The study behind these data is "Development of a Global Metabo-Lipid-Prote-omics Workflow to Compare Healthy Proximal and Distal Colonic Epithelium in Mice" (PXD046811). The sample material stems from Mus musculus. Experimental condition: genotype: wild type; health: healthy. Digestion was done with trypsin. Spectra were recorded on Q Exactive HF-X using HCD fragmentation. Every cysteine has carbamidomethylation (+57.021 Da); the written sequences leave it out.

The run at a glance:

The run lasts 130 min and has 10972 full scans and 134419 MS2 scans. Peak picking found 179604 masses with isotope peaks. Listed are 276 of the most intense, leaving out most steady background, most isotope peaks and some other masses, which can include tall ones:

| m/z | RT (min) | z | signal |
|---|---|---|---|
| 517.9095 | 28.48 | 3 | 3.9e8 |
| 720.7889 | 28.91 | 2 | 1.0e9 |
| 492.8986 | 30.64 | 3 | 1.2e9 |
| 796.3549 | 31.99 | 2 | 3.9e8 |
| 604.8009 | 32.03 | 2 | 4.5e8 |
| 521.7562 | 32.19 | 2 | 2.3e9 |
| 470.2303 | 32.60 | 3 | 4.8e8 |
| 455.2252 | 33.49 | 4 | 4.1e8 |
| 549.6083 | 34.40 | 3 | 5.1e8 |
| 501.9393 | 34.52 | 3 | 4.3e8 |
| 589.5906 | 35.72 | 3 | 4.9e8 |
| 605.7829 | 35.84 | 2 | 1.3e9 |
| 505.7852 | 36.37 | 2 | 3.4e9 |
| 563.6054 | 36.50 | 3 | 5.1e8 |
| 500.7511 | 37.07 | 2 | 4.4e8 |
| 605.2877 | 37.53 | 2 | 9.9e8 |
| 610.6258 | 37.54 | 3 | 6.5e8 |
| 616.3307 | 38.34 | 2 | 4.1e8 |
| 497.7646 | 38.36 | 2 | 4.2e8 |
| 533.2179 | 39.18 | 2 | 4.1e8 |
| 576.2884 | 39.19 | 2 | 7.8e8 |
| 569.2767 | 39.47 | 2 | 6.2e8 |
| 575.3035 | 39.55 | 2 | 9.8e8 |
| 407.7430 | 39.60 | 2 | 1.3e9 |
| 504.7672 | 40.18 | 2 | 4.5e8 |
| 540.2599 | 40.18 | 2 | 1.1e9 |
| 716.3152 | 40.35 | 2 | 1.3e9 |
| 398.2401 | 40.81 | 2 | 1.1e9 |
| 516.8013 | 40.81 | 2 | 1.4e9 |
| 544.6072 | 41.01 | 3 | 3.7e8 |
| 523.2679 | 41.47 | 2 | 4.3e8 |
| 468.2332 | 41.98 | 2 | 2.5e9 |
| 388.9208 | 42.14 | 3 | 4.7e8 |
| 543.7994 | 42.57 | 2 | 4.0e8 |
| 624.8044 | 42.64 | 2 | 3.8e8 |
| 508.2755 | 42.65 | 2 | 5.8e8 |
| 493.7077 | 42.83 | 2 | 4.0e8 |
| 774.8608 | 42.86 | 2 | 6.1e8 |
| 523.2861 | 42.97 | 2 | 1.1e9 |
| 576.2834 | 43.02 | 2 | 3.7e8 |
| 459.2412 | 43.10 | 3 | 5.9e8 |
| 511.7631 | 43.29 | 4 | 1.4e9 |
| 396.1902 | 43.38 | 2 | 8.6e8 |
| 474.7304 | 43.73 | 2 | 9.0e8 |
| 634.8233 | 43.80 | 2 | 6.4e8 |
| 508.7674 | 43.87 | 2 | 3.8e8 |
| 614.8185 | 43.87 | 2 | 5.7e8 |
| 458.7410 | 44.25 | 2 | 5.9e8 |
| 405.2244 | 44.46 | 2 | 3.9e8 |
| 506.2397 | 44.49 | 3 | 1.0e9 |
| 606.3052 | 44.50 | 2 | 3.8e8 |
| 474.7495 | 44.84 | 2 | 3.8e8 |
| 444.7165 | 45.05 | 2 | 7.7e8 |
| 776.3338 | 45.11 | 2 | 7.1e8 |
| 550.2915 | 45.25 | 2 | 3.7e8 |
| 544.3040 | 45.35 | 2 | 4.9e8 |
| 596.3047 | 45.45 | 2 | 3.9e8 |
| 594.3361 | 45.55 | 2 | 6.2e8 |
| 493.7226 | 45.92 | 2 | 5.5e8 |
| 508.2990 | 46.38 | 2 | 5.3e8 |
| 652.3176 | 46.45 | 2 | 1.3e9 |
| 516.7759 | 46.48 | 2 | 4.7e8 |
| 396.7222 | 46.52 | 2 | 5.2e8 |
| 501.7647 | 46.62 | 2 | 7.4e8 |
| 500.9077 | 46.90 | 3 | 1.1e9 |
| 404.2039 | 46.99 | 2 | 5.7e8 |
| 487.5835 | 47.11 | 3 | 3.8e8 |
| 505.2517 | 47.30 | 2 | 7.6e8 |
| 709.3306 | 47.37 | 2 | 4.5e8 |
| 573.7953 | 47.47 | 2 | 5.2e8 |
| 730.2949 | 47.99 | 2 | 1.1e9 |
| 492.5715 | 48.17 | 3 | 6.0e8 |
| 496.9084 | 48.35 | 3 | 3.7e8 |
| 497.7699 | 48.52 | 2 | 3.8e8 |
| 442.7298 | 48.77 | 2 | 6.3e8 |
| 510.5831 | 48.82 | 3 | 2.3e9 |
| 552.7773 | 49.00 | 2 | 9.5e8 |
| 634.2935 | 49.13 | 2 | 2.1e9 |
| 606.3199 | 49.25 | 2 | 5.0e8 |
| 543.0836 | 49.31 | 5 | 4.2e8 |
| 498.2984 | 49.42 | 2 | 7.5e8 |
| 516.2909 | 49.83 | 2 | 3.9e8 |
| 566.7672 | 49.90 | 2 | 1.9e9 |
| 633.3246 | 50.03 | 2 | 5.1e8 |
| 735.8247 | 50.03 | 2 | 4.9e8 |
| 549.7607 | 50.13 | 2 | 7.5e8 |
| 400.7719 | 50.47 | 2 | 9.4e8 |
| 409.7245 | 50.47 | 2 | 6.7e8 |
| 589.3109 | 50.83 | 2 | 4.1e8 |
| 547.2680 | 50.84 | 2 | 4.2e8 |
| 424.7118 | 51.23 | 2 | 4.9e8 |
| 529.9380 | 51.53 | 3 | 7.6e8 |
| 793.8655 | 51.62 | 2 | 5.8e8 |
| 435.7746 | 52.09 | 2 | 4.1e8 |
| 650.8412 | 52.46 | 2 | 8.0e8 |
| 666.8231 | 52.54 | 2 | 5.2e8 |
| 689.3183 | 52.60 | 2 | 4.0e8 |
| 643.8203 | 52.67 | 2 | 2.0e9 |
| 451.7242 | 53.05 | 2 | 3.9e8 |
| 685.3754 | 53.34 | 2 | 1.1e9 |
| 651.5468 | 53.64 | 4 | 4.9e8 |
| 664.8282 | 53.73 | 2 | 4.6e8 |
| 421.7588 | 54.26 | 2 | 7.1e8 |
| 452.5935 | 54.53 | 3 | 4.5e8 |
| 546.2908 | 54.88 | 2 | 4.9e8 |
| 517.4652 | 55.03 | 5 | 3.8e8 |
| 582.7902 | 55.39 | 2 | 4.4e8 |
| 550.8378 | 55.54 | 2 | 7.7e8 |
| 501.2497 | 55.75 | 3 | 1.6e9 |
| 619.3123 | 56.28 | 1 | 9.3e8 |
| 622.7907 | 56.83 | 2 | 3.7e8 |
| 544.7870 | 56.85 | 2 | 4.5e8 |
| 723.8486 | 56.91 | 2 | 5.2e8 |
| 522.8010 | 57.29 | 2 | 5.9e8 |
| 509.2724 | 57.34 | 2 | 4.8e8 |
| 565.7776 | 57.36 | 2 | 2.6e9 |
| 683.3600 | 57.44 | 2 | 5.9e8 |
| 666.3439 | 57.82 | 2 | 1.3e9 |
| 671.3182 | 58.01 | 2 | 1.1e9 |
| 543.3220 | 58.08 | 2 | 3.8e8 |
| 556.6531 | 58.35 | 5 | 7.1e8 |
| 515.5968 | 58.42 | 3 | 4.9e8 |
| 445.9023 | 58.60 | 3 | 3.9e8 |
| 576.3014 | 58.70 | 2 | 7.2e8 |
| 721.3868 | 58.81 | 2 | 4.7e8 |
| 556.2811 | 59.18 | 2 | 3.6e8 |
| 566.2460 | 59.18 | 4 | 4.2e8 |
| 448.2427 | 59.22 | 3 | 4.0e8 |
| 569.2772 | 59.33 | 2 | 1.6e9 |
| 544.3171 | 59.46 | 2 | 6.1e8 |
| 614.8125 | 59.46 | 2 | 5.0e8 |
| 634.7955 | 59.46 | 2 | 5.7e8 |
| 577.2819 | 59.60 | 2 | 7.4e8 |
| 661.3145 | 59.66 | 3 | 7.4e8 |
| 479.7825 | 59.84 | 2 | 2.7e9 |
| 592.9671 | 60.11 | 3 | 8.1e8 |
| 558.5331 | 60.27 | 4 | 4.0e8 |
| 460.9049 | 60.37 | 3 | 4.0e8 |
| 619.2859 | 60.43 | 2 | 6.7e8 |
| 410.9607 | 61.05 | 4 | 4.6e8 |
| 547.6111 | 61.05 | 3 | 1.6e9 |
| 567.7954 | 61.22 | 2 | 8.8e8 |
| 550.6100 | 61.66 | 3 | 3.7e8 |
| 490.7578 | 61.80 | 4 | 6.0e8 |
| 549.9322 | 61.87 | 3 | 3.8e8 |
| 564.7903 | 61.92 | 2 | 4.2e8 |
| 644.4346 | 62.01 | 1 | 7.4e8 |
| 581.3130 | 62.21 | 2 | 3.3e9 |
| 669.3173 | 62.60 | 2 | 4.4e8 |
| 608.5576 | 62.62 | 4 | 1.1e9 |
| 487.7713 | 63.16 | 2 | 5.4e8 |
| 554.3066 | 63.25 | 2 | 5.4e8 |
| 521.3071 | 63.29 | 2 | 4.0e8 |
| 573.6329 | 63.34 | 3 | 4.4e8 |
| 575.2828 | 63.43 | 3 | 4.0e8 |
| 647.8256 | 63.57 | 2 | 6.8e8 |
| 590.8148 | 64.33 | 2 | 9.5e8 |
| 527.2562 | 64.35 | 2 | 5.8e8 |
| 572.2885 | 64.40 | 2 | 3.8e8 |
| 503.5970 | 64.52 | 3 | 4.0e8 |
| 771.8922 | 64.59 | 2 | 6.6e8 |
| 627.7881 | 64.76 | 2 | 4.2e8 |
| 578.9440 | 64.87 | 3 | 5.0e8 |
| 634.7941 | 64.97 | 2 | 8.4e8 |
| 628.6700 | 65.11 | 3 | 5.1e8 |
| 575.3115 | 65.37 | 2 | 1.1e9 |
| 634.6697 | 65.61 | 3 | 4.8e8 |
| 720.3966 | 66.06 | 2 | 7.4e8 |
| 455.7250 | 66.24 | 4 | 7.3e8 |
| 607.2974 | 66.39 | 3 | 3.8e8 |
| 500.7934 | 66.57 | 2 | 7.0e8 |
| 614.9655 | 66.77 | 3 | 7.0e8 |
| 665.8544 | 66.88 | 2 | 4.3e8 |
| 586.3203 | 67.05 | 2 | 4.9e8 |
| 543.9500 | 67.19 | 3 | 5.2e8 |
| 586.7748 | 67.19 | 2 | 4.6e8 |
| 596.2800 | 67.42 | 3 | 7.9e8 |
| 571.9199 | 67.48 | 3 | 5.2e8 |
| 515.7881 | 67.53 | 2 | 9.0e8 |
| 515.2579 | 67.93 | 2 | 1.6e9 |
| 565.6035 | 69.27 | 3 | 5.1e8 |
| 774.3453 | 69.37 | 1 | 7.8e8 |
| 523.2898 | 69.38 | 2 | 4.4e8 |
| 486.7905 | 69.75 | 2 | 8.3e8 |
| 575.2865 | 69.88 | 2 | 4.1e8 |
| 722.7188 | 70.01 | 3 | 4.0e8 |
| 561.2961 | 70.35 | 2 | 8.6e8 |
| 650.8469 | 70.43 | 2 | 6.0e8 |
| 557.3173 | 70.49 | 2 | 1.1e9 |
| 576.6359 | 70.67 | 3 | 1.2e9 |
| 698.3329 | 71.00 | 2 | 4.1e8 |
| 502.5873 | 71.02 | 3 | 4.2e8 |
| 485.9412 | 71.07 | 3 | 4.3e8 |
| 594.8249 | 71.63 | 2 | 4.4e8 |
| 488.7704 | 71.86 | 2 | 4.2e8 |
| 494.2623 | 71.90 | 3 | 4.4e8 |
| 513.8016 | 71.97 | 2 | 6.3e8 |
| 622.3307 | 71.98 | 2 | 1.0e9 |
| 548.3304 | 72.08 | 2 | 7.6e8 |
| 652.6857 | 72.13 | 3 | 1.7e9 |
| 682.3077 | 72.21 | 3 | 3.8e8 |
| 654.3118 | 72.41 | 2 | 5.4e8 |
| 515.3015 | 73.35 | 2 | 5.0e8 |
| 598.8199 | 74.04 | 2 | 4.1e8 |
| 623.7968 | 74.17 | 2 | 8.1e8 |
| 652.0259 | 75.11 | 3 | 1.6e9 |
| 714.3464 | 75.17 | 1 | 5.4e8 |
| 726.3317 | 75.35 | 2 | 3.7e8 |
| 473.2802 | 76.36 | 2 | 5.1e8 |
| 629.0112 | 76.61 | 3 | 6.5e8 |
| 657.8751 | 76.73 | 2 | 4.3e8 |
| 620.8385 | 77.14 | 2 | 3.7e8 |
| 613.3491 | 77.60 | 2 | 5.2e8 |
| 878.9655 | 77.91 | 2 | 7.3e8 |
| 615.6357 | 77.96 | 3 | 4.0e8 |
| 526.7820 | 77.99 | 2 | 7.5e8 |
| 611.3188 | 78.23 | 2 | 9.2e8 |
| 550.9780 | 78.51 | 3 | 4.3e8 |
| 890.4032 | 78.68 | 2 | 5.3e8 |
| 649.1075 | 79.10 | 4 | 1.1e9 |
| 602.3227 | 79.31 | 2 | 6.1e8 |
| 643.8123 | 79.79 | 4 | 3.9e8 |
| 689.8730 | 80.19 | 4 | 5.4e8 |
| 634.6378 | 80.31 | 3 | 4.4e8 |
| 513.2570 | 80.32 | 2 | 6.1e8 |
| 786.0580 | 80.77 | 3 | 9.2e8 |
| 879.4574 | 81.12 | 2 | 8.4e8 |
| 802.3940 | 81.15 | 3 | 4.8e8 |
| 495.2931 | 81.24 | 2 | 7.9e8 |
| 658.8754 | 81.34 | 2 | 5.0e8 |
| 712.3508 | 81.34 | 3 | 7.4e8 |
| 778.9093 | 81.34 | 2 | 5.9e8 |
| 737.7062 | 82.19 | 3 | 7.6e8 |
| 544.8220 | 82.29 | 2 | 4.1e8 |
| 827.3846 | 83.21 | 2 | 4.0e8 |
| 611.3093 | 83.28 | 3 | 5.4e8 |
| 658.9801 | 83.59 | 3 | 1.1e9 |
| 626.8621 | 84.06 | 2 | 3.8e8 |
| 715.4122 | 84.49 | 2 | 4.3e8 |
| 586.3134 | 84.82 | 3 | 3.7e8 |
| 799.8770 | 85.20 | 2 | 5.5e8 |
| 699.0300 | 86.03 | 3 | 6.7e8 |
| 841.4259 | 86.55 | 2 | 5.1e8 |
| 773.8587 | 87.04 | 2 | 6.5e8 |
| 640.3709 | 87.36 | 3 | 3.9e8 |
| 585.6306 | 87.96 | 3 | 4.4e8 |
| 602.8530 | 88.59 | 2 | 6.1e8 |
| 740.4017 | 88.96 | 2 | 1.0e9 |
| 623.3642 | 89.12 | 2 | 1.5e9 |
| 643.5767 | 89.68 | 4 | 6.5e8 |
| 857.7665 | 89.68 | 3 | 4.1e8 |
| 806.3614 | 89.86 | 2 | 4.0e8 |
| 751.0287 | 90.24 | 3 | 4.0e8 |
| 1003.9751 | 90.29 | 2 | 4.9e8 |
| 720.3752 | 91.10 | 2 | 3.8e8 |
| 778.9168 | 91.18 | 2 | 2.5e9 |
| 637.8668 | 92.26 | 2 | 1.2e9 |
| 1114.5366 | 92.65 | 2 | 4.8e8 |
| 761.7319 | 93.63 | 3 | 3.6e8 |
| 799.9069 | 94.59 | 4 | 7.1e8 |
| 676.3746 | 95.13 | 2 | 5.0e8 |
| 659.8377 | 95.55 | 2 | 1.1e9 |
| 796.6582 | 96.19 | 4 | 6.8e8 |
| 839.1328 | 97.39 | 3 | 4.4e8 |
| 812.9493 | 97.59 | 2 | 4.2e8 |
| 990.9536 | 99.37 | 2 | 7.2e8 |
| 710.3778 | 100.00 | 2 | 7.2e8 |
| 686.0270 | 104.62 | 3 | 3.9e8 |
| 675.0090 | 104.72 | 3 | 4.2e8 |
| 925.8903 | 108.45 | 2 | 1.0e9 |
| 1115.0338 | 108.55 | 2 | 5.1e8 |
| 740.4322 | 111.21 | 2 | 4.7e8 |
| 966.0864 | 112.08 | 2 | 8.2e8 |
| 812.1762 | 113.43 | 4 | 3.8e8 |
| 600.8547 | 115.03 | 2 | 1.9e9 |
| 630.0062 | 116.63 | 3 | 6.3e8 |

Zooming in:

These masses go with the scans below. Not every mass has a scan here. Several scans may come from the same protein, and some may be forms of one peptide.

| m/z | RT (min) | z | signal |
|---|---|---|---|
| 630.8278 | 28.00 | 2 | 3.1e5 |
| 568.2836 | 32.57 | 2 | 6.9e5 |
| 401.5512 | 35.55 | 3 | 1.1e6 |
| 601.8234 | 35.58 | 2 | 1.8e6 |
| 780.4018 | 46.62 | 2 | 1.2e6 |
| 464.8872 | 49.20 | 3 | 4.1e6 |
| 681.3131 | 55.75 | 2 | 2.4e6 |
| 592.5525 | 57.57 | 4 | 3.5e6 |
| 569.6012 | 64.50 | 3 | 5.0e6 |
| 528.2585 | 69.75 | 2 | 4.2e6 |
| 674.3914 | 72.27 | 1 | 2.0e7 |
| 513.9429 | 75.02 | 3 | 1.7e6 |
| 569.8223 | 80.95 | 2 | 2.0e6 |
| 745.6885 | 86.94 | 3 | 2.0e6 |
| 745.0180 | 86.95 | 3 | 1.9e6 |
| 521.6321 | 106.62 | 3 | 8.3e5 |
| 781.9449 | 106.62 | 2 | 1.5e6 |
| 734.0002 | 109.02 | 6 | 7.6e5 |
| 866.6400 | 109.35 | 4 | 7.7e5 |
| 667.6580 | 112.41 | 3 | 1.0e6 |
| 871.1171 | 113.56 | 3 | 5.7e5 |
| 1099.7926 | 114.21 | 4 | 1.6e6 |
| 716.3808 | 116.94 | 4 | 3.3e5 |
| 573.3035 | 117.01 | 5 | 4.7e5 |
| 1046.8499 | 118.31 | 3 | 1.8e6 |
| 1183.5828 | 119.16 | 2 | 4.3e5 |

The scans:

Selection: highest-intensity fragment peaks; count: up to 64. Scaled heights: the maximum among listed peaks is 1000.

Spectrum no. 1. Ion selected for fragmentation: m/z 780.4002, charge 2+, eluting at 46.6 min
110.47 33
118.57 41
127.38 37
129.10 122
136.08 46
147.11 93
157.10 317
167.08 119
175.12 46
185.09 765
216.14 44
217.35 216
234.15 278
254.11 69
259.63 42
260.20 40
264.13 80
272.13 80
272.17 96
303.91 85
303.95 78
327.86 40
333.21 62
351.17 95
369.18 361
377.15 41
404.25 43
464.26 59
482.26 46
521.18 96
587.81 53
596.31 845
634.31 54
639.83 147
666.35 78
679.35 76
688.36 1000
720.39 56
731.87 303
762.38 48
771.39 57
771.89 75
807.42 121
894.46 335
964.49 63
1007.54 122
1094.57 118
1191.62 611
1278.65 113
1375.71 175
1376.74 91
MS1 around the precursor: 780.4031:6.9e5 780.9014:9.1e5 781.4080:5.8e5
Annotation:
- 147.11: y1
- 234.15: y2
- 333.21: y3
- 404.25: y4
- 720.39: y7
- 807.42: y8
- 894.46: y9
- 1007.54: y10
- 1094.57: y11
- 1191.62: y12
- 596.31: y12²⁺
- 1278.65: y13
- 639.83: y13²⁺
- 1375.71: y14
- 688.36: y14²⁺
- 731.87: y15²⁺
- 185.09: b2
- 369.18: b4
- 666.35: b7
- 129.10: y1-H2O
- 216.14: y2-H2O
- 679.35: y14-H2O²⁺
- 167.08: b2-H2O
- 264.13: b3-H2O
- 351.17: b4-H2O
- 157.10: a2
- 771.39: precursor-H2O²⁺
- 771.89: precursor-NH3²⁺
- 254.11: int SPS-H2O
- 272.13: int SPS
- 482.26: int PSPSL
Peptide call: PSPSPSLSSTQSAVSK
Probability: 0.99
Alternatives: none
Source protein: NADH dehydrogenase [ubiquinone] iron-sulfur protein 7, mitochondrial (Ndufs7, Q9DC70)

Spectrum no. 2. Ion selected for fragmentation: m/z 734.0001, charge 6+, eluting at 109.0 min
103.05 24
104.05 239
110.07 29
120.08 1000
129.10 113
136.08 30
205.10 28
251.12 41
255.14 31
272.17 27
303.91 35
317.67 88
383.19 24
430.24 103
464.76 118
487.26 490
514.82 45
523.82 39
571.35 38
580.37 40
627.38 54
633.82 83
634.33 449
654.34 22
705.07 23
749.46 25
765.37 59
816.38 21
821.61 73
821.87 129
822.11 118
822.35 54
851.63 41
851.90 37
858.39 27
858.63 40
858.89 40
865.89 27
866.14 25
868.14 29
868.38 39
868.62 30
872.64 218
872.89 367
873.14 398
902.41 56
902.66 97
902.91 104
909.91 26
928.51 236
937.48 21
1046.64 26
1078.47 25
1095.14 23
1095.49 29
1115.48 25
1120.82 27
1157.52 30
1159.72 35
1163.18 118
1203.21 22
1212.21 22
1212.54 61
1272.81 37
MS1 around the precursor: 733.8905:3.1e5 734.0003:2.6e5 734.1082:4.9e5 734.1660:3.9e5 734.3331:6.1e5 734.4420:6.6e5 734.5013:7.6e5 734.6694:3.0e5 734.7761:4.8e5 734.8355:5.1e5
Annotation:
- 272.17: y2
- 430.24: y4
- 487.26: y5
- 634.33: y6
- 317.67: y6²⁺
- 765.37: y7
- 383.19: y7²⁺
- 1095.14: b29³⁺
- 1163.18: b31³⁺
- 1212.21: b32³⁺
- 255.14: y2-NH3
- 205.10: int FG
- 104.05: Imm-M
- 110.07: Imm-H
- 120.08: Imm-F
- 136.08: Imm-Y
- 1212.54: b32³⁺+i
Peptide call: KQYDTYGEEGLKDGHQSSHGDIFSHFFGDFGFMFGGTPR
Probability: 0.60
Alternatives: other (0.40)
Source protein: DnaJ homolog subfamily B member 11 (Dnajb11, Q99KV1), if the peptide is right

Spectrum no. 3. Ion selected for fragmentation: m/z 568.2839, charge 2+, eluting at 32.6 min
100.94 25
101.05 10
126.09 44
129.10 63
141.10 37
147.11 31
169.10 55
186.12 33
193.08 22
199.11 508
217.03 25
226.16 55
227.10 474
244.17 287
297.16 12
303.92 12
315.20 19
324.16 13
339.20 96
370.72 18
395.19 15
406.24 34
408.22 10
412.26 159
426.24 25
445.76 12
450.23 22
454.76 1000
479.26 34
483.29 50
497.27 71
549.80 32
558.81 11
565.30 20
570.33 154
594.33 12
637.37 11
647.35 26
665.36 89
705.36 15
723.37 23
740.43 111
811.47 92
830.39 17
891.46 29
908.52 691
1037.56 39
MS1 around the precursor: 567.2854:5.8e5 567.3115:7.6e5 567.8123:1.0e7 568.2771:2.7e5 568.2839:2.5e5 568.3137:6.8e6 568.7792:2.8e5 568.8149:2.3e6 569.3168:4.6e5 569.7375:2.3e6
Annotation: no ion series assigned
Peptide call: unidentified

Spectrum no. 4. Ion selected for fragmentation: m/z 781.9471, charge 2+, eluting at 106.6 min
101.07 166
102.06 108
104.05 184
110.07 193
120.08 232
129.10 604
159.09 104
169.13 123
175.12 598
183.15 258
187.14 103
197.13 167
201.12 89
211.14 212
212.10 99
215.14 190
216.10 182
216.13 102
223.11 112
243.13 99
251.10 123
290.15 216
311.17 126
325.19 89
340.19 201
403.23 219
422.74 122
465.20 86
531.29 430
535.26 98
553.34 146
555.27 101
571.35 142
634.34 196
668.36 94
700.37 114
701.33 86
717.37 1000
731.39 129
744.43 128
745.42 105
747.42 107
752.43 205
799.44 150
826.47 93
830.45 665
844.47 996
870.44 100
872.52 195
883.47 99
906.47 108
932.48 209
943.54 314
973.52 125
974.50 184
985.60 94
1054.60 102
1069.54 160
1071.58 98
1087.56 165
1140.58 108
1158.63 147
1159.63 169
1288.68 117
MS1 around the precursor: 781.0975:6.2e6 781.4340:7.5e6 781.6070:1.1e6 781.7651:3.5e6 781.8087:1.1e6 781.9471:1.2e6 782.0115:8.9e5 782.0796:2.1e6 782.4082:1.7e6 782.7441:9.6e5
Annotation:
- 175.12: y1
- 744.43: y6
- 872.52: y7
- 985.60: y8
- 251.10: b2
- 465.20: b4
- 223.11: a2
- 102.06: Imm-E
Peptide call: SYVDLLKLEDVLR
Probability: 0.90
Alternatives: none
Source protein: N-alpha-acetyltransferase 15, NatA auxiliary subunit (Naa15, Q80UM3)
Probably mixed in: DAIKPNLMQTLEGTPVFVHAGPFANIAHGNSSIIADR/5 at m/z 781.20, with y2 290.15, b7 752.43, b8 883.47, y9 932.48, y10 1069.54, y11 1140.58

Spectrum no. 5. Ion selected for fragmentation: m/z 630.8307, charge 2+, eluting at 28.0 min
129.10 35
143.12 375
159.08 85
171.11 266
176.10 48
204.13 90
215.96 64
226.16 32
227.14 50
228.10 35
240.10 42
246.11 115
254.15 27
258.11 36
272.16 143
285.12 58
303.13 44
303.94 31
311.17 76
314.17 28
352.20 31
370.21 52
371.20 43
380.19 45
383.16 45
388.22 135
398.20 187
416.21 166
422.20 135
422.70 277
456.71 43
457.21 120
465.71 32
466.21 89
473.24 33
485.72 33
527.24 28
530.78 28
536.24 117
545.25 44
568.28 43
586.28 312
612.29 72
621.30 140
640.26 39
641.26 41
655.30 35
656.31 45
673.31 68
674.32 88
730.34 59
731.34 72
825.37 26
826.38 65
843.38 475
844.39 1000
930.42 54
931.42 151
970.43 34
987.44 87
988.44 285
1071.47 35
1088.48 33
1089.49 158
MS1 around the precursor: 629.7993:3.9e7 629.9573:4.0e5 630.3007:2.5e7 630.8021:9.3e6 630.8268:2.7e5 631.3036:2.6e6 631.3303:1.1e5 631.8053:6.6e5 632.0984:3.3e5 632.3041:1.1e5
Annotation: no ion series assigned
Peptide call: no reliable match

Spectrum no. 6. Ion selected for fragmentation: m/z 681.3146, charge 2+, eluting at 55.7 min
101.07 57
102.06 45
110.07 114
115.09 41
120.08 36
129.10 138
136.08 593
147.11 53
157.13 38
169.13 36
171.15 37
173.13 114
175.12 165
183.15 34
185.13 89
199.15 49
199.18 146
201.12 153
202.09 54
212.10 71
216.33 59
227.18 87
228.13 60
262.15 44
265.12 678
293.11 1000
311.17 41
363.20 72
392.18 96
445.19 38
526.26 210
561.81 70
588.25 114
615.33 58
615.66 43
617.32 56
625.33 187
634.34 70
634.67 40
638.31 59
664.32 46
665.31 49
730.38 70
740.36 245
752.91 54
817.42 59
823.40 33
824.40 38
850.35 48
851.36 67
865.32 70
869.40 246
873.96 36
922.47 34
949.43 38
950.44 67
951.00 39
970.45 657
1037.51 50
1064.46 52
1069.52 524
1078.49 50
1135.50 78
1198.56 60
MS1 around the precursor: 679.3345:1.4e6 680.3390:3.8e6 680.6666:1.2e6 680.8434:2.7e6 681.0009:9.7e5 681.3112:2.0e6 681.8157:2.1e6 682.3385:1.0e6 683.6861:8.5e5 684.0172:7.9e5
Annotation:
- 175.12: y1
- 262.15: y2
- 363.20: y3
- 526.26: y4
- 625.33: y5
- 740.36: y6
- 869.40: y7
- 970.45: y8
- 1069.52: y9
- 1198.56: y10
- 293.11: b2
- 392.18: b3
- 265.12: a2
- 173.13: int VT-CO
- 201.12: int VT
- 445.19: int VTED
- 102.06: Imm-E
- 136.08: Imm-Y
Peptide call: YEVTEDVYTSR
Probability: 0.99
Alternatives: none
Source protein: DCC-interacting protein 13-alpha (Appl1, Q8K3H0)

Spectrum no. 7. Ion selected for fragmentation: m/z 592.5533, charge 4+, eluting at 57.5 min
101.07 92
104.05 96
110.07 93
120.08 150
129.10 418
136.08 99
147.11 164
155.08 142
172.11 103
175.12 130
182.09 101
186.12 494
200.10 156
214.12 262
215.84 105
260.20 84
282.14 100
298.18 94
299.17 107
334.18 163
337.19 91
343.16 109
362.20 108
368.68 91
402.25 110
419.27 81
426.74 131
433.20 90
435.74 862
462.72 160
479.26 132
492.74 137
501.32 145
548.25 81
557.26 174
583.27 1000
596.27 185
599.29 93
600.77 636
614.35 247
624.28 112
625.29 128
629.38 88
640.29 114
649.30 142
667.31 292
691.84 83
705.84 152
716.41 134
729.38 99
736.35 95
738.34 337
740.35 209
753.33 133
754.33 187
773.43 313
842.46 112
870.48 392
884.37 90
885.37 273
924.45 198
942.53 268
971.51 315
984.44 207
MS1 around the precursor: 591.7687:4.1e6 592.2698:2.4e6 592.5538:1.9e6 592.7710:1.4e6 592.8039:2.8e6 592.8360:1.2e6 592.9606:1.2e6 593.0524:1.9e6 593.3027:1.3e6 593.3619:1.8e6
Annotation:
- 175.12: y1
- 402.25: y3
- 501.32: y4
- 629.38: y5
- 716.41: y6
- 773.43: y7
- 870.48: y8
- 435.74: y8²⁺
- 479.26: y9²⁺
- 599.29: b6
- 736.35: b7
- 368.68: b7²⁺
- 492.74: b9²⁺
- 557.26: b10²⁺
- 600.77: b11²⁺
- 649.30: b12²⁺
- 433.20: b12³⁺
- 705.84: b13²⁺
- 426.74: y8-H2O²⁺
- 548.25: b10-H2O²⁺
- 640.29: b12-H2O²⁺
- 740.35: b14-H2O²⁺
- 298.18: int SPL
- 101.07: Imm-Q
- 110.07: Imm-H
- 120.08: Imm-F
Peptide call: RGAQADHFTESPLSPGSQVQVR
Probability: 0.99
Alternatives: none
Source protein: Alanyl-tRNA editing protein Aarsd1 (Aarsd1, Q3THG9)
Probably mixed in: QAVMEMMSQK/2 at m/z 591.77, with y1 147.11, b2 200.10, b3 299.17, y3 362.20, y5 624.28, y6 753.33, y7 884.37

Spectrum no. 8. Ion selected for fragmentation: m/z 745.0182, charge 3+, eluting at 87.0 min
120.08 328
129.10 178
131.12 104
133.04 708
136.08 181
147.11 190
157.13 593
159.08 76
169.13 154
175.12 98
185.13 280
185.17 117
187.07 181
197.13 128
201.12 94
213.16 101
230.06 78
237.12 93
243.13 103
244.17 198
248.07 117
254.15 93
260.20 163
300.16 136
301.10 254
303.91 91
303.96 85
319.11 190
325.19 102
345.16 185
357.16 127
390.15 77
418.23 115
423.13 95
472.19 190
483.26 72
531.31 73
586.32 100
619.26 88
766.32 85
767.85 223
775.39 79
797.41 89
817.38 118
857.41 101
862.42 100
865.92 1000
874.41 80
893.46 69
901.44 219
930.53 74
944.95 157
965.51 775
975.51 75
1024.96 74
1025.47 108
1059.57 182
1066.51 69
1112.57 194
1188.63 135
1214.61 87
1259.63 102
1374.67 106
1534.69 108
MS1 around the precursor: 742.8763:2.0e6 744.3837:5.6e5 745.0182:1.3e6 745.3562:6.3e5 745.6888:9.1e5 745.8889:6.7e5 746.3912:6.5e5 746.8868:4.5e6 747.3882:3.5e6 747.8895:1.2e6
Annotation:
- 147.11: y1
- 244.17: y2
- 418.23: y4
- 531.31: y5
- 797.41: y7
- 965.51: y9
- 483.26: y9²⁺
- 1112.57: y10
- 1259.63: y11
- 1374.67: y12
- 1534.69: y13
- 767.85: y13²⁺
- 817.38: y14²⁺
- 865.92: y15²⁺
- 901.44: y16²⁺
- 944.95: y17²⁺
- 1024.96: y18²⁺
- 185.13: b2
- 345.16: b3
- 129.10: y1-H2O
- 857.41: y15-NH3²⁺
- 157.13: a2
- 159.08: int SA
- 169.13: int PV-CO
- 197.13: int PV
- 201.12: int IS
- 230.06: int CS-H2O
- 243.13: int EI
- 248.07: int CS
- 301.10: int CSA-H2O
- 319.11: int CSA
- 357.16: int PVC
- 423.13: int CDF
- 472.19: int PVCD
- 619.26: int PVCDF
- 766.32: int PVCDFF
- 120.08: Imm-F
- 133.04: Imm-C(cam)
- 1025.47: y18²⁺+i
Peptide call: ALCSAPVCDFFPAHEISSPK
Probability: 0.99
Alternatives: none
Source protein: Carbohydrate sulfotransferase 4 (Chst4, Q9R1I1)

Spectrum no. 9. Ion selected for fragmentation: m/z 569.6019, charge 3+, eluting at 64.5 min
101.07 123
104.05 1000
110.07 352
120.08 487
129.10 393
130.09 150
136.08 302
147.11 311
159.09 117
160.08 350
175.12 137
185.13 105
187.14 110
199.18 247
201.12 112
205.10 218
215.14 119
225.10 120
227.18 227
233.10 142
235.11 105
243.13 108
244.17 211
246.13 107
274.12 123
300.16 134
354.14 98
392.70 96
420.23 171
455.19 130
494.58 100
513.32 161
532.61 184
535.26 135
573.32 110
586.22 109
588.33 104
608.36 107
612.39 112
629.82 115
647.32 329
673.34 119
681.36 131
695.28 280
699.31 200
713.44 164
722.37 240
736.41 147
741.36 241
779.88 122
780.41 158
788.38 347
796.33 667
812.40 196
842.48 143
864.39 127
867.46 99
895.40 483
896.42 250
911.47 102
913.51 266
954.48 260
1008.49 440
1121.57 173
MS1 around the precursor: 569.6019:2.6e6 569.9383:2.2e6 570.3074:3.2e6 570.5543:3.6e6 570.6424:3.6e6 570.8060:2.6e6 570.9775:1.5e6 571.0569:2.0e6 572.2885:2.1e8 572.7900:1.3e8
Annotation:
- 147.11: y1
- 420.23: y3
- 535.26: y4
- 695.28: y5
- 796.33: y6
- 895.40: y7
- 1008.49: y8
- 1121.57: y9
- 629.82: y10²⁺
- 673.34: y11²⁺
- 788.38: y13²⁺
- 233.10: b2
- 586.22: b5
- 699.31: b6
- 812.40: b7
- 911.47: b8
- 129.10: y1-H2O
- 130.09: y1-NH3
- 779.88: y13-NH3²⁺
- 205.10: a2
- 199.18: int LL-CO
- 201.12: int VT
- 225.10: int SH
- 227.18: int LL
- 246.13: int CL-CO
- 274.12: int CL
- 354.14: int ESH
- 455.19: int TESH
- 104.05: Imm-M
- 110.07: Imm-H
Peptide call: MTESHLLVTCDCLK
Probability: 0.99
Alternatives: none
Source protein: DCC-interacting protein 13-alpha (Appl1, Q8K3H0)

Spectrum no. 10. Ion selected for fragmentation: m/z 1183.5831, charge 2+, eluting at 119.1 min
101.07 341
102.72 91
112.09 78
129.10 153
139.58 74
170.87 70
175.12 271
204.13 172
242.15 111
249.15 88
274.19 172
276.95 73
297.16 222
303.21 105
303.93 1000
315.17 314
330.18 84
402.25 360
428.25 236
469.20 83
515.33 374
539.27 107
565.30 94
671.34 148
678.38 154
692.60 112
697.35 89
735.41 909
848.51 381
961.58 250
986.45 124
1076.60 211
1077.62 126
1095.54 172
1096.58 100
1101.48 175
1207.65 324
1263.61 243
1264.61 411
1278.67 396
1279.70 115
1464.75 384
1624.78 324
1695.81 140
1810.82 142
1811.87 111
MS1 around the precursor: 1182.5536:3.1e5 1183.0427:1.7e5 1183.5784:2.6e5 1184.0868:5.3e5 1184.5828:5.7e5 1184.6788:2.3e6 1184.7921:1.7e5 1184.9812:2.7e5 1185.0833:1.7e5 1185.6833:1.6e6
Annotation:
- 175.12: y1
- 274.19: y2
- 402.25: y3
- 515.33: y4
- 678.38: y5
- 735.41: y6
- 848.51: y7
- 961.58: y8
- 1076.60: y9
- 1207.65: y10
- 1278.67: y11
- 1464.75: y13
- 1624.78: y14
- 1695.81: y15
- 1810.82: y16
- 315.17: b3
- 428.25: b4
- 671.34: b6
- 297.16: b3-H2O
- 242.15: int QL
- 101.07: Imm-Q
Peptide call: VSQLQDACGEAMDLLGYLQVR
Probability: 0.99
Alternatives: none
Source protein: Carbohydrate sulfotransferase 4 (Chst4, Q9R1I1)

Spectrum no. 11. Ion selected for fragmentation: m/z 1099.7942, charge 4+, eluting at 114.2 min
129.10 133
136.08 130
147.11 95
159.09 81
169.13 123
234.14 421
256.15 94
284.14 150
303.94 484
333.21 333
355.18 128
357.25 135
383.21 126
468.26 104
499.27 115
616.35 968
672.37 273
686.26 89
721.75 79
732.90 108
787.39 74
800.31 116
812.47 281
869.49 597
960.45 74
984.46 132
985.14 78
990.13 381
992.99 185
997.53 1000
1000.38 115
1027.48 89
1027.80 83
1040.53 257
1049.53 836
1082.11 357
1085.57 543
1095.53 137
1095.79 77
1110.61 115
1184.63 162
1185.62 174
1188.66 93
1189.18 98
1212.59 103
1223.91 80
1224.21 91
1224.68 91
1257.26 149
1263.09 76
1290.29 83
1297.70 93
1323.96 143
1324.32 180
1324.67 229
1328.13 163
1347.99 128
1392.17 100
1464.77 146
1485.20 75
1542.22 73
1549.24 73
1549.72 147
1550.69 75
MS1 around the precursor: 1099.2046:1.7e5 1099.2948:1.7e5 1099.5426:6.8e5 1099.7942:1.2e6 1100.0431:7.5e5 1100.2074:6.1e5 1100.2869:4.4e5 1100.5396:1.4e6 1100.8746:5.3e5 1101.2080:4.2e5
Annotation:
- 147.11: y1
- 234.14: y2
- 333.21: y3
- 616.35: y5
- 812.47: y7
- 869.49: y8
- 1085.57: y10
- 1184.63: y11
- 1297.70: y12
- 992.99: b16²⁺
- 1049.53: b17²⁺
- 1212.59: b20²⁺
- 1392.17: b23²⁺
- 990.13: b25³⁺
- 1549.24: b26²⁺
- 129.10: y1-H2O
- 1040.53: b17-H2O²⁺
- 256.15: int PW-CO
- 284.14: int PW
- 383.21: int VPW
- 686.26: int PNDTEE
- 136.08: Imm-Y
- 159.09: Imm-W
- 1185.62: y11+i
Peptide call: KPYNPILGEIFQCHWTLPNDTEENAELVSEGPVPWVSK at M+2
Probability: 0.35
Alternatives: KPYNPILGEIFQCHWTLPNDTEEN(deam)AELVSEGPVPWVSK at M+1 (0.30); KPYNPILGEIFQCHWTLPN(deam)DTEENAELVSEGPVPWVSK at M+1 (0.20)
Source protein: Oxysterol-binding protein-related protein 9 (Osbpl9, A2A8Z1)

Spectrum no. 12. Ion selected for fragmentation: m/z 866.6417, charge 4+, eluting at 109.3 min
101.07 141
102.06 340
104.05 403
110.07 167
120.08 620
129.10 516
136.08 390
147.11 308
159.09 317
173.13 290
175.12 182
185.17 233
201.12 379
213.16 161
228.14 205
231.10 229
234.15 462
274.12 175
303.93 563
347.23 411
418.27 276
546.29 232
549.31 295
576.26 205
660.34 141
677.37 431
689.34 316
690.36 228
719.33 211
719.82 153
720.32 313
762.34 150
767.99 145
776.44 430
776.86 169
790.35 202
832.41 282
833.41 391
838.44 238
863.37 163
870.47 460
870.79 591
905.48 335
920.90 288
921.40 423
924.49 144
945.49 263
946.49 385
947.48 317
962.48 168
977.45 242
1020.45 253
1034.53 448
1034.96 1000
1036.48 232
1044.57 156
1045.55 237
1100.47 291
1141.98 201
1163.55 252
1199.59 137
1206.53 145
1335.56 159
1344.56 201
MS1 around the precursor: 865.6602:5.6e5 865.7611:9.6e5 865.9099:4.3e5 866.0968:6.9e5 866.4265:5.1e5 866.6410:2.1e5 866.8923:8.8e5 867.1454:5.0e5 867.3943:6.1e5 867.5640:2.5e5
Annotation:
- 147.11: y1
- 234.15: y2
- 347.23: y3
- 418.27: y4
- 549.31: y5
- 677.37: y6
- 776.44: y7
- 905.48: y8
- 1034.53: y9
- 1163.55: y10
- 576.26: b6
- 689.34: b7
- 1020.45: b10
- 1206.53: b11
- 1335.56: b12
- 863.37: b15²⁺
- 920.90: b16²⁺
- 977.45: b17²⁺
- 1034.96: b18²⁺
- 1100.47: b19²⁺
- 1344.56: b23²⁺
- 129.10: y1-H2O
- 201.12: y4-NH3²⁺
- 660.34: y6-NH3
- 1141.98: b20-H2O²⁺
- 228.14: int VQ
- 231.10: int TE
- 101.07: Imm-Q
- 102.06: Imm-E
- 104.05: Imm-M
- 120.08: Imm-F
- 159.09: Imm-W
- 921.40: b16²⁺+i
Peptide call: KGSSTDISEDWEKDFDLDMTEEEVQMALSK
Probability: 0.99
Alternatives: none
Source protein: BSD domain-containing protein 1 (Bsdc1, Q80Y55)

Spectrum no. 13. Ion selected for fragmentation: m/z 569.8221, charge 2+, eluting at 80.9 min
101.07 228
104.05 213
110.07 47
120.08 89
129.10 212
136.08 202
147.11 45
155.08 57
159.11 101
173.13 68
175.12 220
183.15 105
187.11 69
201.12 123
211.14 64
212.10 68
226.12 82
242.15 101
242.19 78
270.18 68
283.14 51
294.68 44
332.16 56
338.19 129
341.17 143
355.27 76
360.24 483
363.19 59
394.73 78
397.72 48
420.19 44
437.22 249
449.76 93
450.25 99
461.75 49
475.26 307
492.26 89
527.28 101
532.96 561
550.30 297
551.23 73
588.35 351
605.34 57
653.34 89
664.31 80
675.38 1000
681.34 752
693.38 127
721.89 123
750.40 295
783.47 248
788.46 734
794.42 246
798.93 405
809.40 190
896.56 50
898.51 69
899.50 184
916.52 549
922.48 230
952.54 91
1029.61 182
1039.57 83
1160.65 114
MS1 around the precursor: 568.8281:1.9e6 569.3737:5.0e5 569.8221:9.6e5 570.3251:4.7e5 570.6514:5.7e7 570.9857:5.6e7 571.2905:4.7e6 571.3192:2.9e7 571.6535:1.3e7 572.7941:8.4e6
Annotation:
- 147.11: y1
- 363.19: y3
- 952.54: y8
- 1039.57: y9
- 187.11: b2
- 129.10: y1-H2O
- 332.16: b3-H2O
- 159.11: a2
- 136.08: Imm-Y
Peptide call: VSYLTLVTDK
Probability: 0.90
Alternatives: none
Source protein: Autophagy protein 5 (Atg5, Q99J83)

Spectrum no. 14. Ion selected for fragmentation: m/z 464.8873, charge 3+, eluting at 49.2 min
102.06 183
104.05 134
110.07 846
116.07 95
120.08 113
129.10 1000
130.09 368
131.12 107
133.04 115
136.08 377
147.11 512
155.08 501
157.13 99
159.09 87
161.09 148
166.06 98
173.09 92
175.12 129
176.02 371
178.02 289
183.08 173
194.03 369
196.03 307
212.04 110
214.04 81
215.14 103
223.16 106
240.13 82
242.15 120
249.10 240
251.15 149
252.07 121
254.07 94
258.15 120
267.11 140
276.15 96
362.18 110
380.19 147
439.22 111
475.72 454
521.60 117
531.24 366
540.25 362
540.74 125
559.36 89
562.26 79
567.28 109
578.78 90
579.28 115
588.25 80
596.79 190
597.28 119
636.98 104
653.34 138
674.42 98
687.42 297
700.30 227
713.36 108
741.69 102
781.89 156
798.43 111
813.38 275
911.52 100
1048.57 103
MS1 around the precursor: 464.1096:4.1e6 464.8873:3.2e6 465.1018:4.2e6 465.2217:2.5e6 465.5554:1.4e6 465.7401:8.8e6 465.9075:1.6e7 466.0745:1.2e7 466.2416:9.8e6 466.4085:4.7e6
Annotation:
- 147.11: y1
- 276.15: y2
- 439.22: y3
- 700.30: y5
- 813.38: y6
- 475.72: y7²⁺
- 540.25: y8²⁺
- 596.79: y9²⁺
- 129.10: y1-H2O
- 130.09: y1-NH3
- 258.15: y2-H2O
- 531.24: y8-H2O²⁺
- 183.08: b2-H2O
- 562.26: b5-H2O
- 102.06: a1
- 173.09: a2
- 362.18: int LEH-H2O
- 380.19: int LEH
- 110.07: Imm-H
- 133.04: Imm-C(cam)
- 136.08: Imm-Y
Peptide call: EALEHLCTYEK
Probability: 0.99
Alternatives: none
Source protein: N-alpha-acetyltransferase 15, NatA auxiliary subunit (Naa15, Q80UM3)

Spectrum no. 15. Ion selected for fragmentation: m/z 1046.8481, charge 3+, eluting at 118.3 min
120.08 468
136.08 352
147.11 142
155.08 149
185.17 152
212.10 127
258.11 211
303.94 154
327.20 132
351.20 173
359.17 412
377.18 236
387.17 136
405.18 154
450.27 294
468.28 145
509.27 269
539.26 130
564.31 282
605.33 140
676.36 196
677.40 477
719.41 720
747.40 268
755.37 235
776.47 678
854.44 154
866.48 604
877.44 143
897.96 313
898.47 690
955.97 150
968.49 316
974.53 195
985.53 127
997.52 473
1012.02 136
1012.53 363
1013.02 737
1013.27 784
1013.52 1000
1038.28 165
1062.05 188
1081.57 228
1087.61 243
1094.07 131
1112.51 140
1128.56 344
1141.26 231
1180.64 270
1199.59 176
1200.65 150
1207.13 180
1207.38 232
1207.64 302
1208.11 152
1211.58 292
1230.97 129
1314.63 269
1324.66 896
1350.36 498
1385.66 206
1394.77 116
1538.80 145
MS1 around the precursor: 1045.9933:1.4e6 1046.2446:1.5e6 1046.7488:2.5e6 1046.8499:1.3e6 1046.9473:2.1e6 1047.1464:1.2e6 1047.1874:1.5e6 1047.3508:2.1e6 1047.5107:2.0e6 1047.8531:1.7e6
Annotation:
- 147.11: y1
- 509.27: y4
- 719.41: y6
- 866.48: y7
- 997.52: y8
- 1128.56: y9
- 1199.59: y10
- 1314.63: y11
- 1385.66: y12
- 1112.51: b10
- 1211.58: b11
- 1324.66: b12
- 877.44: b16²⁺
- 605.33: y5-NH3
- 351.20: y6-H2O²⁺
- 955.97: y17-NH3²⁺
- 185.17: a2
- 258.11: int ADA
- 120.08: Imm-F
Peptide call: VIDELSSCHAVLSTQLADAMMFPISQFK
Probability: 0.90
Alternatives: none
Source protein: DCC-interacting protein 13-alpha (Appl1, Q8K3H0)

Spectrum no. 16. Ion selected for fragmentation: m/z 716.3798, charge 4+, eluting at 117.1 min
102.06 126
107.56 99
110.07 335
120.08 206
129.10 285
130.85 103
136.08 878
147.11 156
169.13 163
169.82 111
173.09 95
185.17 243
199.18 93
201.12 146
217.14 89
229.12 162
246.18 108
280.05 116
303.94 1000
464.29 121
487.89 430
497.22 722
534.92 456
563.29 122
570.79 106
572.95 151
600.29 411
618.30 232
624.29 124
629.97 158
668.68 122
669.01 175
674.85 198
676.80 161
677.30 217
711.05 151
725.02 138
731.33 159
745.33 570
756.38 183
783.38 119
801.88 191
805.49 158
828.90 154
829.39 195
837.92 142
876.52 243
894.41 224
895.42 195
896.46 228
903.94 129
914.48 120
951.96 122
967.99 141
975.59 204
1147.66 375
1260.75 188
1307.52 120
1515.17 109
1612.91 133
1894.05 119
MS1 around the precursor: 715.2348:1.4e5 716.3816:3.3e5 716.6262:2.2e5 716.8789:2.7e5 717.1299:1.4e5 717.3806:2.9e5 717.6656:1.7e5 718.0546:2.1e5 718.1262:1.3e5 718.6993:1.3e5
Annotation:
- 147.11: y1
- 464.29: y4
- 805.49: y7
- 876.52: y8
- 975.59: y9
- 1147.66: y11
- 1260.75: y12
- 676.80: b11²⁺
- 745.33: b12²⁺
- 497.22: b12³⁺
- 801.88: b13²⁺
- 534.92: b13³⁺
- 629.97: b16³⁺
- 725.02: b19³⁺
- 129.10: y1-H2O
- 110.07: Imm-H
- 120.08: Imm-F
- 677.30: b11²⁺+i
Peptide call: RFDHMQQHSGQHLITAVADLLFGLK
Probability: 0.90
Alternatives: none
Source protein: Alanyl-tRNA editing protein Aarsd1 (Aarsd1, Q3THG9)

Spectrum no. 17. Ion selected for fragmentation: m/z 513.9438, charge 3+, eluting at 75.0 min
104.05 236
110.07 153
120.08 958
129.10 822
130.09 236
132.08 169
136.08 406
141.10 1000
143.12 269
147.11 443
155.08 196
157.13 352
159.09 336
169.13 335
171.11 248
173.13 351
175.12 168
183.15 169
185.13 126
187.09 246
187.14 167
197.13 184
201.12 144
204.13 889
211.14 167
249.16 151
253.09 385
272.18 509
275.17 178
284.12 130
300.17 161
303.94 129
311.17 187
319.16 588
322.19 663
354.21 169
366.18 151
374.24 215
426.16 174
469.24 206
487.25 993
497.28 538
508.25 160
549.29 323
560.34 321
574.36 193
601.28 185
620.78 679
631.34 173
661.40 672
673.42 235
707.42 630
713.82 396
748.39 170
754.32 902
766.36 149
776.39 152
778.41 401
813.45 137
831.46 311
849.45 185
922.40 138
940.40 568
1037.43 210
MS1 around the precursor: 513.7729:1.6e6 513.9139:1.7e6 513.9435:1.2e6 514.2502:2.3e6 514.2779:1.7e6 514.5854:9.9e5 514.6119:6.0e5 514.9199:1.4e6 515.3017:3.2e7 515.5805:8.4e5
Annotation:
- 147.11: y1
- 275.17: y2
- 374.24: y3
- 574.36: y5
- 748.39: b6
- 129.10: y1-H2O
- 130.09: y1-NH3
- 249.16: a2
- 104.05: Imm-M
- 136.08: Imm-Y
Peptide call: LYKLDDMSSIVQK
Probability: 0.99
Alternatives: none
Source protein: Nuclear RNA export factor 1 (Nxf1, Q99JX7)

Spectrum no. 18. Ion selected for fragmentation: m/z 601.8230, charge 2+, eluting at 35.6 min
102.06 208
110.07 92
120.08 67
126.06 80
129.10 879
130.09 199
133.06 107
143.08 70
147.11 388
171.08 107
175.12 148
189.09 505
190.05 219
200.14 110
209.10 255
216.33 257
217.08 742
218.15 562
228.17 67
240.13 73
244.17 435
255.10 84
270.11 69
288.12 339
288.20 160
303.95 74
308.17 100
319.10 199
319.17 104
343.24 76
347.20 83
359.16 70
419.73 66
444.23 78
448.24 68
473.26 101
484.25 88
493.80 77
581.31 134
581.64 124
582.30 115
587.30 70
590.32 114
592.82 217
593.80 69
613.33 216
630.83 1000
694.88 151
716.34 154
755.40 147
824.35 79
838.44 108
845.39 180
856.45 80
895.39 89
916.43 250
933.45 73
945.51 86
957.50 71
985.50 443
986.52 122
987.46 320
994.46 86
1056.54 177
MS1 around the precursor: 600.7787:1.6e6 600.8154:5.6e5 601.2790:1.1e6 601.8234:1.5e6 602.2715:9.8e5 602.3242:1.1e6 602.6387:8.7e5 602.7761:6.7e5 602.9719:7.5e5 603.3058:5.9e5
Annotation:
- 147.11: y1
- 218.15: y2
- 347.20: y3
- 448.24: y4
- 590.32: y6
- 933.45: y9
- 613.33: b5
- 755.40: b7
- 856.45: b8
- 985.50: b9
- 1056.54: b10
- 129.10: y1-H2O
- 130.09: y1-NH3
- 200.14: y2-H2O
- 916.43: y9-NH3
- 838.44: b8-H2O
- 419.73: b8-H2O²⁺
- 484.25: b9-H2O²⁺
- 957.50: a9
- 592.82: precursor-H2O²⁺
- 359.16: int DAAT
- 102.06: Imm-E
Peptide call: IRDIDAATEAK
Probability: 0.99
Alternatives: none
Source protein: Oxysterol-binding protein-related protein 9 (Osbpl9, A2A8Z1)

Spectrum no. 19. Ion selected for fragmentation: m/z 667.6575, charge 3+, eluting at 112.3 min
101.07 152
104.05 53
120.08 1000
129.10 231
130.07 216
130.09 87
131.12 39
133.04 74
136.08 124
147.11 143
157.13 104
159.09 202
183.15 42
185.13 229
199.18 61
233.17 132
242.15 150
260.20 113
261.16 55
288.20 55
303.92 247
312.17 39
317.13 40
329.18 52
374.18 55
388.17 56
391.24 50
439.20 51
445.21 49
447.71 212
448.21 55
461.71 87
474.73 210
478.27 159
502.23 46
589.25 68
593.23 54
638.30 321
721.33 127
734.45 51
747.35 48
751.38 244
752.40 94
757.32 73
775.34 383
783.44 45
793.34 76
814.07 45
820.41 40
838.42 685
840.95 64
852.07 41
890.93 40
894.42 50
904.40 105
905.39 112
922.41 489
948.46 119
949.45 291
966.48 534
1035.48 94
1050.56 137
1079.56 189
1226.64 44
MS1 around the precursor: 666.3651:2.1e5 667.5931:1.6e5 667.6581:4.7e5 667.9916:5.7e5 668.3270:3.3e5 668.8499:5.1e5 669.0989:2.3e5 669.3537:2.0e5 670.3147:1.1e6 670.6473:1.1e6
Annotation:
- 147.11: y1
- 260.20: y2
- 391.24: y3
- 478.27: y4
- 638.30: y5
- 751.38: y6
- 838.42: y7
- 966.48: y8
- 1079.56: y9
- 1226.64: y10
- 445.21: b4
- 502.23: b5
- 589.25: b6
- 775.34: b7
- 388.17: b7²⁺
- 922.41: b8
- 461.71: b8²⁺
- 1035.48: b9
- 129.10: y1-H2O
- 130.09: y1-NH3
- 820.41: y7-H2O
- 948.46: y8-H2O
- 949.45: y8-NH3
- 474.73: y8-H2O²⁺
- 312.17: b3-H2O
- 757.32: b7-H2O
- 904.40: b8-H2O
- 905.39: b8-NH3
- 747.35: a7
- 233.17: int FI-CO
- 242.15: int IQ
- 261.16: int FI
- 329.18: int IQS
- 101.07: Imm-Q
- 104.05: Imm-M
- 120.08: Imm-F
- 133.04: Imm-C(cam)
- 159.09: Imm-W
Peptide call: NSKDGSWFIQSLCSMLK
Probability: 0.99
Alternatives: none
Source protein: Caspase-3 (Casp3, P70677)

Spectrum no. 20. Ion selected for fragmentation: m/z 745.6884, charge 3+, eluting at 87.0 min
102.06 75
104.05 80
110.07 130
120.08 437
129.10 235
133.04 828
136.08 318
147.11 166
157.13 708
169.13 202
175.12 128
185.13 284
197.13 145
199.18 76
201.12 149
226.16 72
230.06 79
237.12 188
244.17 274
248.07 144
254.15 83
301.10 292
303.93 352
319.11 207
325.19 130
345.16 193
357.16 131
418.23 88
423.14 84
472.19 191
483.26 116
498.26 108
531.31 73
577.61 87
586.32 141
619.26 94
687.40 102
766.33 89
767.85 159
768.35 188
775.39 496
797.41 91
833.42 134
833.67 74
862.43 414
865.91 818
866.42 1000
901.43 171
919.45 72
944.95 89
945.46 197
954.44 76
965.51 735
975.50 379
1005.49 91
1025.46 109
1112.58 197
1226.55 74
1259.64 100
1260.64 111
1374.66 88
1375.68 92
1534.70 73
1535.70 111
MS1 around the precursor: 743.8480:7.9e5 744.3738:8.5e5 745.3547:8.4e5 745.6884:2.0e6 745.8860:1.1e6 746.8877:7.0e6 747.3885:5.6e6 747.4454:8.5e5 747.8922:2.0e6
Annotation:
- 147.11: y1
- 244.17: y2
- 418.23: y4
- 531.31: y5
- 797.41: y7
- 965.51: y9
- 483.26: y9²⁺
- 1112.58: y10
- 1259.64: y11
- 1374.66: y12
- 1534.70: y13
- 767.85: y13²⁺
- 865.91: y15²⁺
- 901.43: y16²⁺
- 944.95: y17²⁺
- 185.13: b2
- 345.16: b3
- 129.10: y1-H2O
- 226.16: y2-H2O
- 157.13: a2
- 301.10: int CSA-H2O
- 319.11: int CSA
- 357.16: int PVC
- 423.14: int CDF
- 472.19: int PVCD
- 619.26: int PVCDF
- 766.33: int PVCDFF
- 102.06: Imm-E
- 110.07: Imm-H
- 120.08: Imm-F
- 133.04: Imm-C(cam)
- 768.35: y13²⁺+i
- 866.42: y15²⁺+i
- 945.46: y17²⁺+i
- 1260.64: y11+i
- 1375.68: y12+i
- 1535.70: y13+i
Peptide call: ALCSAPVCDFFPAHEISSPK at M+2
Probability: 0.99
Alternatives: none
Source protein: Carbohydrate sulfotransferase 4 (Chst4, Q9R1I1)

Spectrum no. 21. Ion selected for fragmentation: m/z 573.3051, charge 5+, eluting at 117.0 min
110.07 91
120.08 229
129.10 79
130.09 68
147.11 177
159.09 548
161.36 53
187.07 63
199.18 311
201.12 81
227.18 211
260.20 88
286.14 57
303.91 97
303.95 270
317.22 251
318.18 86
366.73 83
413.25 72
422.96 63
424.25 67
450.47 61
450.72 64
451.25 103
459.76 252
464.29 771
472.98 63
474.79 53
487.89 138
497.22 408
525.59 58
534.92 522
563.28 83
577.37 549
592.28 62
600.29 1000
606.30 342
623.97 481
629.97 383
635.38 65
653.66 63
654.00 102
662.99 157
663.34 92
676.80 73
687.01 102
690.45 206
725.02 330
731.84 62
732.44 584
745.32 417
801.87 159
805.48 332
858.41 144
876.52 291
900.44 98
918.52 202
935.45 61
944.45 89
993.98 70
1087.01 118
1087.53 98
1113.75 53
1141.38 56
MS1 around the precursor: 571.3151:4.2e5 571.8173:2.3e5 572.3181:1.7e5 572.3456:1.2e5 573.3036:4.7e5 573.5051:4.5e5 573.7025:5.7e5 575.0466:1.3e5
Same neutral mass as scan 16, in a different charge state and at about the same time. The peaks in common include that scan's b13²⁺, b13³⁺, b16³⁺, b19³⁺, y1, y4, y7 and y8.
Annotation:
- 147.11: y1
- 260.20: y2
- 317.22: y3
- 464.29: y4
- 577.37: y5
- 690.45: y6
- 805.48: y7
- 876.52: y8
- 676.80: b11²⁺
- 745.32: b12²⁺
- 497.22: b12³⁺
- 801.87: b13²⁺
- 534.92: b13³⁺
- 858.41: b14²⁺
- 606.30: b15³⁺
- 944.45: b16²⁺
- 629.97: b16³⁺
- 993.98: b17²⁺
- 662.99: b17³⁺
- 1087.01: b19²⁺
- 725.02: b19³⁺
- 129.10: y1-H2O
- 130.09: y1-NH3
- 935.45: b16-H2O²⁺
- 187.07: int AD
- 286.14: int VAD
- 318.18: int LFG
- 110.07: Imm-H
- 120.08: Imm-F
Peptide call: RFDHMQQHSGQHLITAVADLLFGLK
Probability: 0.99
Alternatives: none
Source protein: Alanyl-tRNA editing protein Aarsd1 (Aarsd1, Q3THG9)
Probably mixed in: LLWPLLFSR/2 at m/z 572.85, with b2 227.18, b3 413.25, y5 635.38, y6 732.44, y7 918.52

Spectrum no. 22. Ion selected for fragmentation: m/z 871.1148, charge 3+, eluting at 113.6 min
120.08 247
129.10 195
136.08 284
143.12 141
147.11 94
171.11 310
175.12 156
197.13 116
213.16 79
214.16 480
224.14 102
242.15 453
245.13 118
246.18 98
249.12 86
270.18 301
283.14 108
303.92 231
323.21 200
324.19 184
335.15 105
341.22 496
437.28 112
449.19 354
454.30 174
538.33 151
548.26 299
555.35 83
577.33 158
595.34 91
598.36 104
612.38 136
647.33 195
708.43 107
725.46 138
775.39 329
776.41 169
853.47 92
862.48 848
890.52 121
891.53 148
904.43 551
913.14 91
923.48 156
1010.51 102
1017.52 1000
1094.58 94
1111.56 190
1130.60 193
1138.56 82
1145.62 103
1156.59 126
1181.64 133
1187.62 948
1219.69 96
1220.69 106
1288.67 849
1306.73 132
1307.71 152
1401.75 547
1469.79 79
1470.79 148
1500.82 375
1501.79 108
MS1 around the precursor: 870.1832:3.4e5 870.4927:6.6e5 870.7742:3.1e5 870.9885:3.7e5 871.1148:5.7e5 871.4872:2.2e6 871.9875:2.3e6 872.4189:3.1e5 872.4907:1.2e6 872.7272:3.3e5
Annotation: no ion series assigned
Peptide call: no peptide assigned
Seems to contain ions of: QIVLTGILEQVVNCR/2 at m/z 871.49, with y1 175.12, b2 242.15, y2 335.15, b3 341.22, y3 449.19, b4 454.30, y4 548.26, b5 555.35, y5 647.33, b7 725.46, y6 775.39, y7 904.43, y8 1017.52, y9 1130.60, y10 1187.62, y11 1288.67, y12 1401.75, y13 1500.82

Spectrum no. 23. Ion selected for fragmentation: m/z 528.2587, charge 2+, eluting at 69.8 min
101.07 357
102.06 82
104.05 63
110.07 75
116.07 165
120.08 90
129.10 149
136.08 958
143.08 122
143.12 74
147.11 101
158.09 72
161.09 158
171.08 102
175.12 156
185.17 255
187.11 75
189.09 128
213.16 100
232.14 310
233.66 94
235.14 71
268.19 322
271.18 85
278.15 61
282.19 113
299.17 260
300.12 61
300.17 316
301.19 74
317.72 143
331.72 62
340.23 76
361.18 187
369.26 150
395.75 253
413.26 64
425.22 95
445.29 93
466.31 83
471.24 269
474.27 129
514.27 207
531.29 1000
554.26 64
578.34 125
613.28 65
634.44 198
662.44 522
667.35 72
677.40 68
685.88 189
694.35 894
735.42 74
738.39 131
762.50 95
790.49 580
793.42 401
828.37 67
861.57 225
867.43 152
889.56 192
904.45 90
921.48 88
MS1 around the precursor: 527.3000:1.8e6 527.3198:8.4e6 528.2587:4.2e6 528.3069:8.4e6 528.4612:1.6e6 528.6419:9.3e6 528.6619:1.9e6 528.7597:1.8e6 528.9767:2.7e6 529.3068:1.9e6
Annotation:
- 147.11: y1
- 278.15: y2
- 425.22: y3
- 554.26: y4
- 667.35: y5
- 738.39: y6
- 867.43: y7
- 189.09: b2
- 129.10: y1-H2O
- 361.18: y6-NH3²⁺
- 171.08: b2-H2O
- 300.12: b3-H2O
- 613.28: b6-H2O
- 161.09: a2
- 102.06: Imm-E
- 104.05: Imm-M
- 120.08: Imm-F
Peptide call: STEALEFMK
Probability: 0.90
Alternatives: none
Source protein: BSD domain-containing protein 1 (Bsdc1, Q80Y55)

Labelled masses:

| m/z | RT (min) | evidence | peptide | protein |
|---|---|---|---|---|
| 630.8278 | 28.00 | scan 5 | unknown | - |
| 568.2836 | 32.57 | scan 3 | unknown | - |
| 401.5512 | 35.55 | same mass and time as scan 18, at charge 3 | IRDIDAATEAK | Osbpl9 |
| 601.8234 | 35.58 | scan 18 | IRDIDAATEAK | Osbpl9 |
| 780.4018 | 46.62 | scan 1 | PSPSPSLSSTQSAVSK | Ndufs7 |
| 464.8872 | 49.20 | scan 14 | EALEHLCTYEK | Naa15 |
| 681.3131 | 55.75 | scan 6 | YEVTEDVYTSR | Appl1 |
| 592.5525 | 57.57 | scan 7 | RGAQADHFTESPLSPGSQVQVR | Aarsd1 |
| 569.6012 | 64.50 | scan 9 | MTESHLLVTCDCLK | Appl1 |
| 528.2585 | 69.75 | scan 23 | STEALEFMK | Bsdc1 |
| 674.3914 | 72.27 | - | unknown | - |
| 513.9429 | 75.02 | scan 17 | LYKLDDMSSIVQK | Nxf1 |
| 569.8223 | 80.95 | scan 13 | VSYLTLVTDK | Atg5 |
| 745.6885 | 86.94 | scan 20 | ALCSAPVCDFFPAHEISSPK at M+2 | Chst4 |
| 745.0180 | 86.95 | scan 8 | ALCSAPVCDFFPAHEISSPK | Chst4 |
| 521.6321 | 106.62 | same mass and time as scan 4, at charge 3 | SYVDLLKLEDVLR | Naa15 |
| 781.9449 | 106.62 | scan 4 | SYVDLLKLEDVLR | Naa15 |
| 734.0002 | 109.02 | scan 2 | KQYDTYGEEGLKDGHQSSHGDIFSHFFGDFGFMFGGTPR (uncertain) | Dnajb11, if the peptide is right |
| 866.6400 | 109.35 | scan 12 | KGSSTDISEDWEKDFDLDMTEEEVQMALSK | Bsdc1 |
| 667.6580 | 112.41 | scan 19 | NSKDGSWFIQSLCSMLK | Casp3 |
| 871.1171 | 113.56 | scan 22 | unknown | - |
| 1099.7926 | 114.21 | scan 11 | KPYNPILGEIFQCHWTLPNDTEENAELVSEGPVPWVSK at M+2 (uncertain) | Osbpl9 |
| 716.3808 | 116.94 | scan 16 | RFDHMQQHSGQHLITAVADLLFGLK | Aarsd1 |
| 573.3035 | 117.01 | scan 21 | RFDHMQQHSGQHLITAVADLLFGLK | Aarsd1 |
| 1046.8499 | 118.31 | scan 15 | VIDELSSCHAVLSTQLADAMMFPISQFK | Appl1 |
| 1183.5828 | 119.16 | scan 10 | VSQLQDACGEAMDLLGYLQVR | Chst4 |

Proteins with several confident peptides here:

- Scans 4 and 14: 2 peptides of N-alpha-acetyltransferase 15, NatA auxiliary subunit (Naa15, Q80UM3). These scans cover residues 208-218 and 537-549 of its 865 residues.
- Scans 6, 9 and 15: 3 peptides of DCC-interacting protein 13-alpha (Appl1, Q8K3H0). These scans cover residues 92-119, 161-171 and 539-552 of its 707 residues.
- Scans 7, 16 and 21: 2 peptides of Alanyl-tRNA editing protein Aarsd1 (Aarsd1, Q3THG9). These scans cover residues 75-96 and 102-126 of its 412 residues.
- Scans 8, 10 and 20: 2 peptides of Carbohydrate sulfotransferase 4 (Chst4, Q9R1I1). These scans cover residues 130-149 and 342-362 of its 388 residues.
- Scans 11 and 18: 2 peptides of Oxysterol-binding protein-related protein 9 (Osbpl9, A2A8Z1). These scans cover residues 452-489 and 678-688 of its 736 residues.
- Scans 12 and 23: 2 peptides of BSD domain-containing protein 1 (Bsdc1, Q80Y55). These scans cover residues 25-33 and 382-411 of its 427 residues.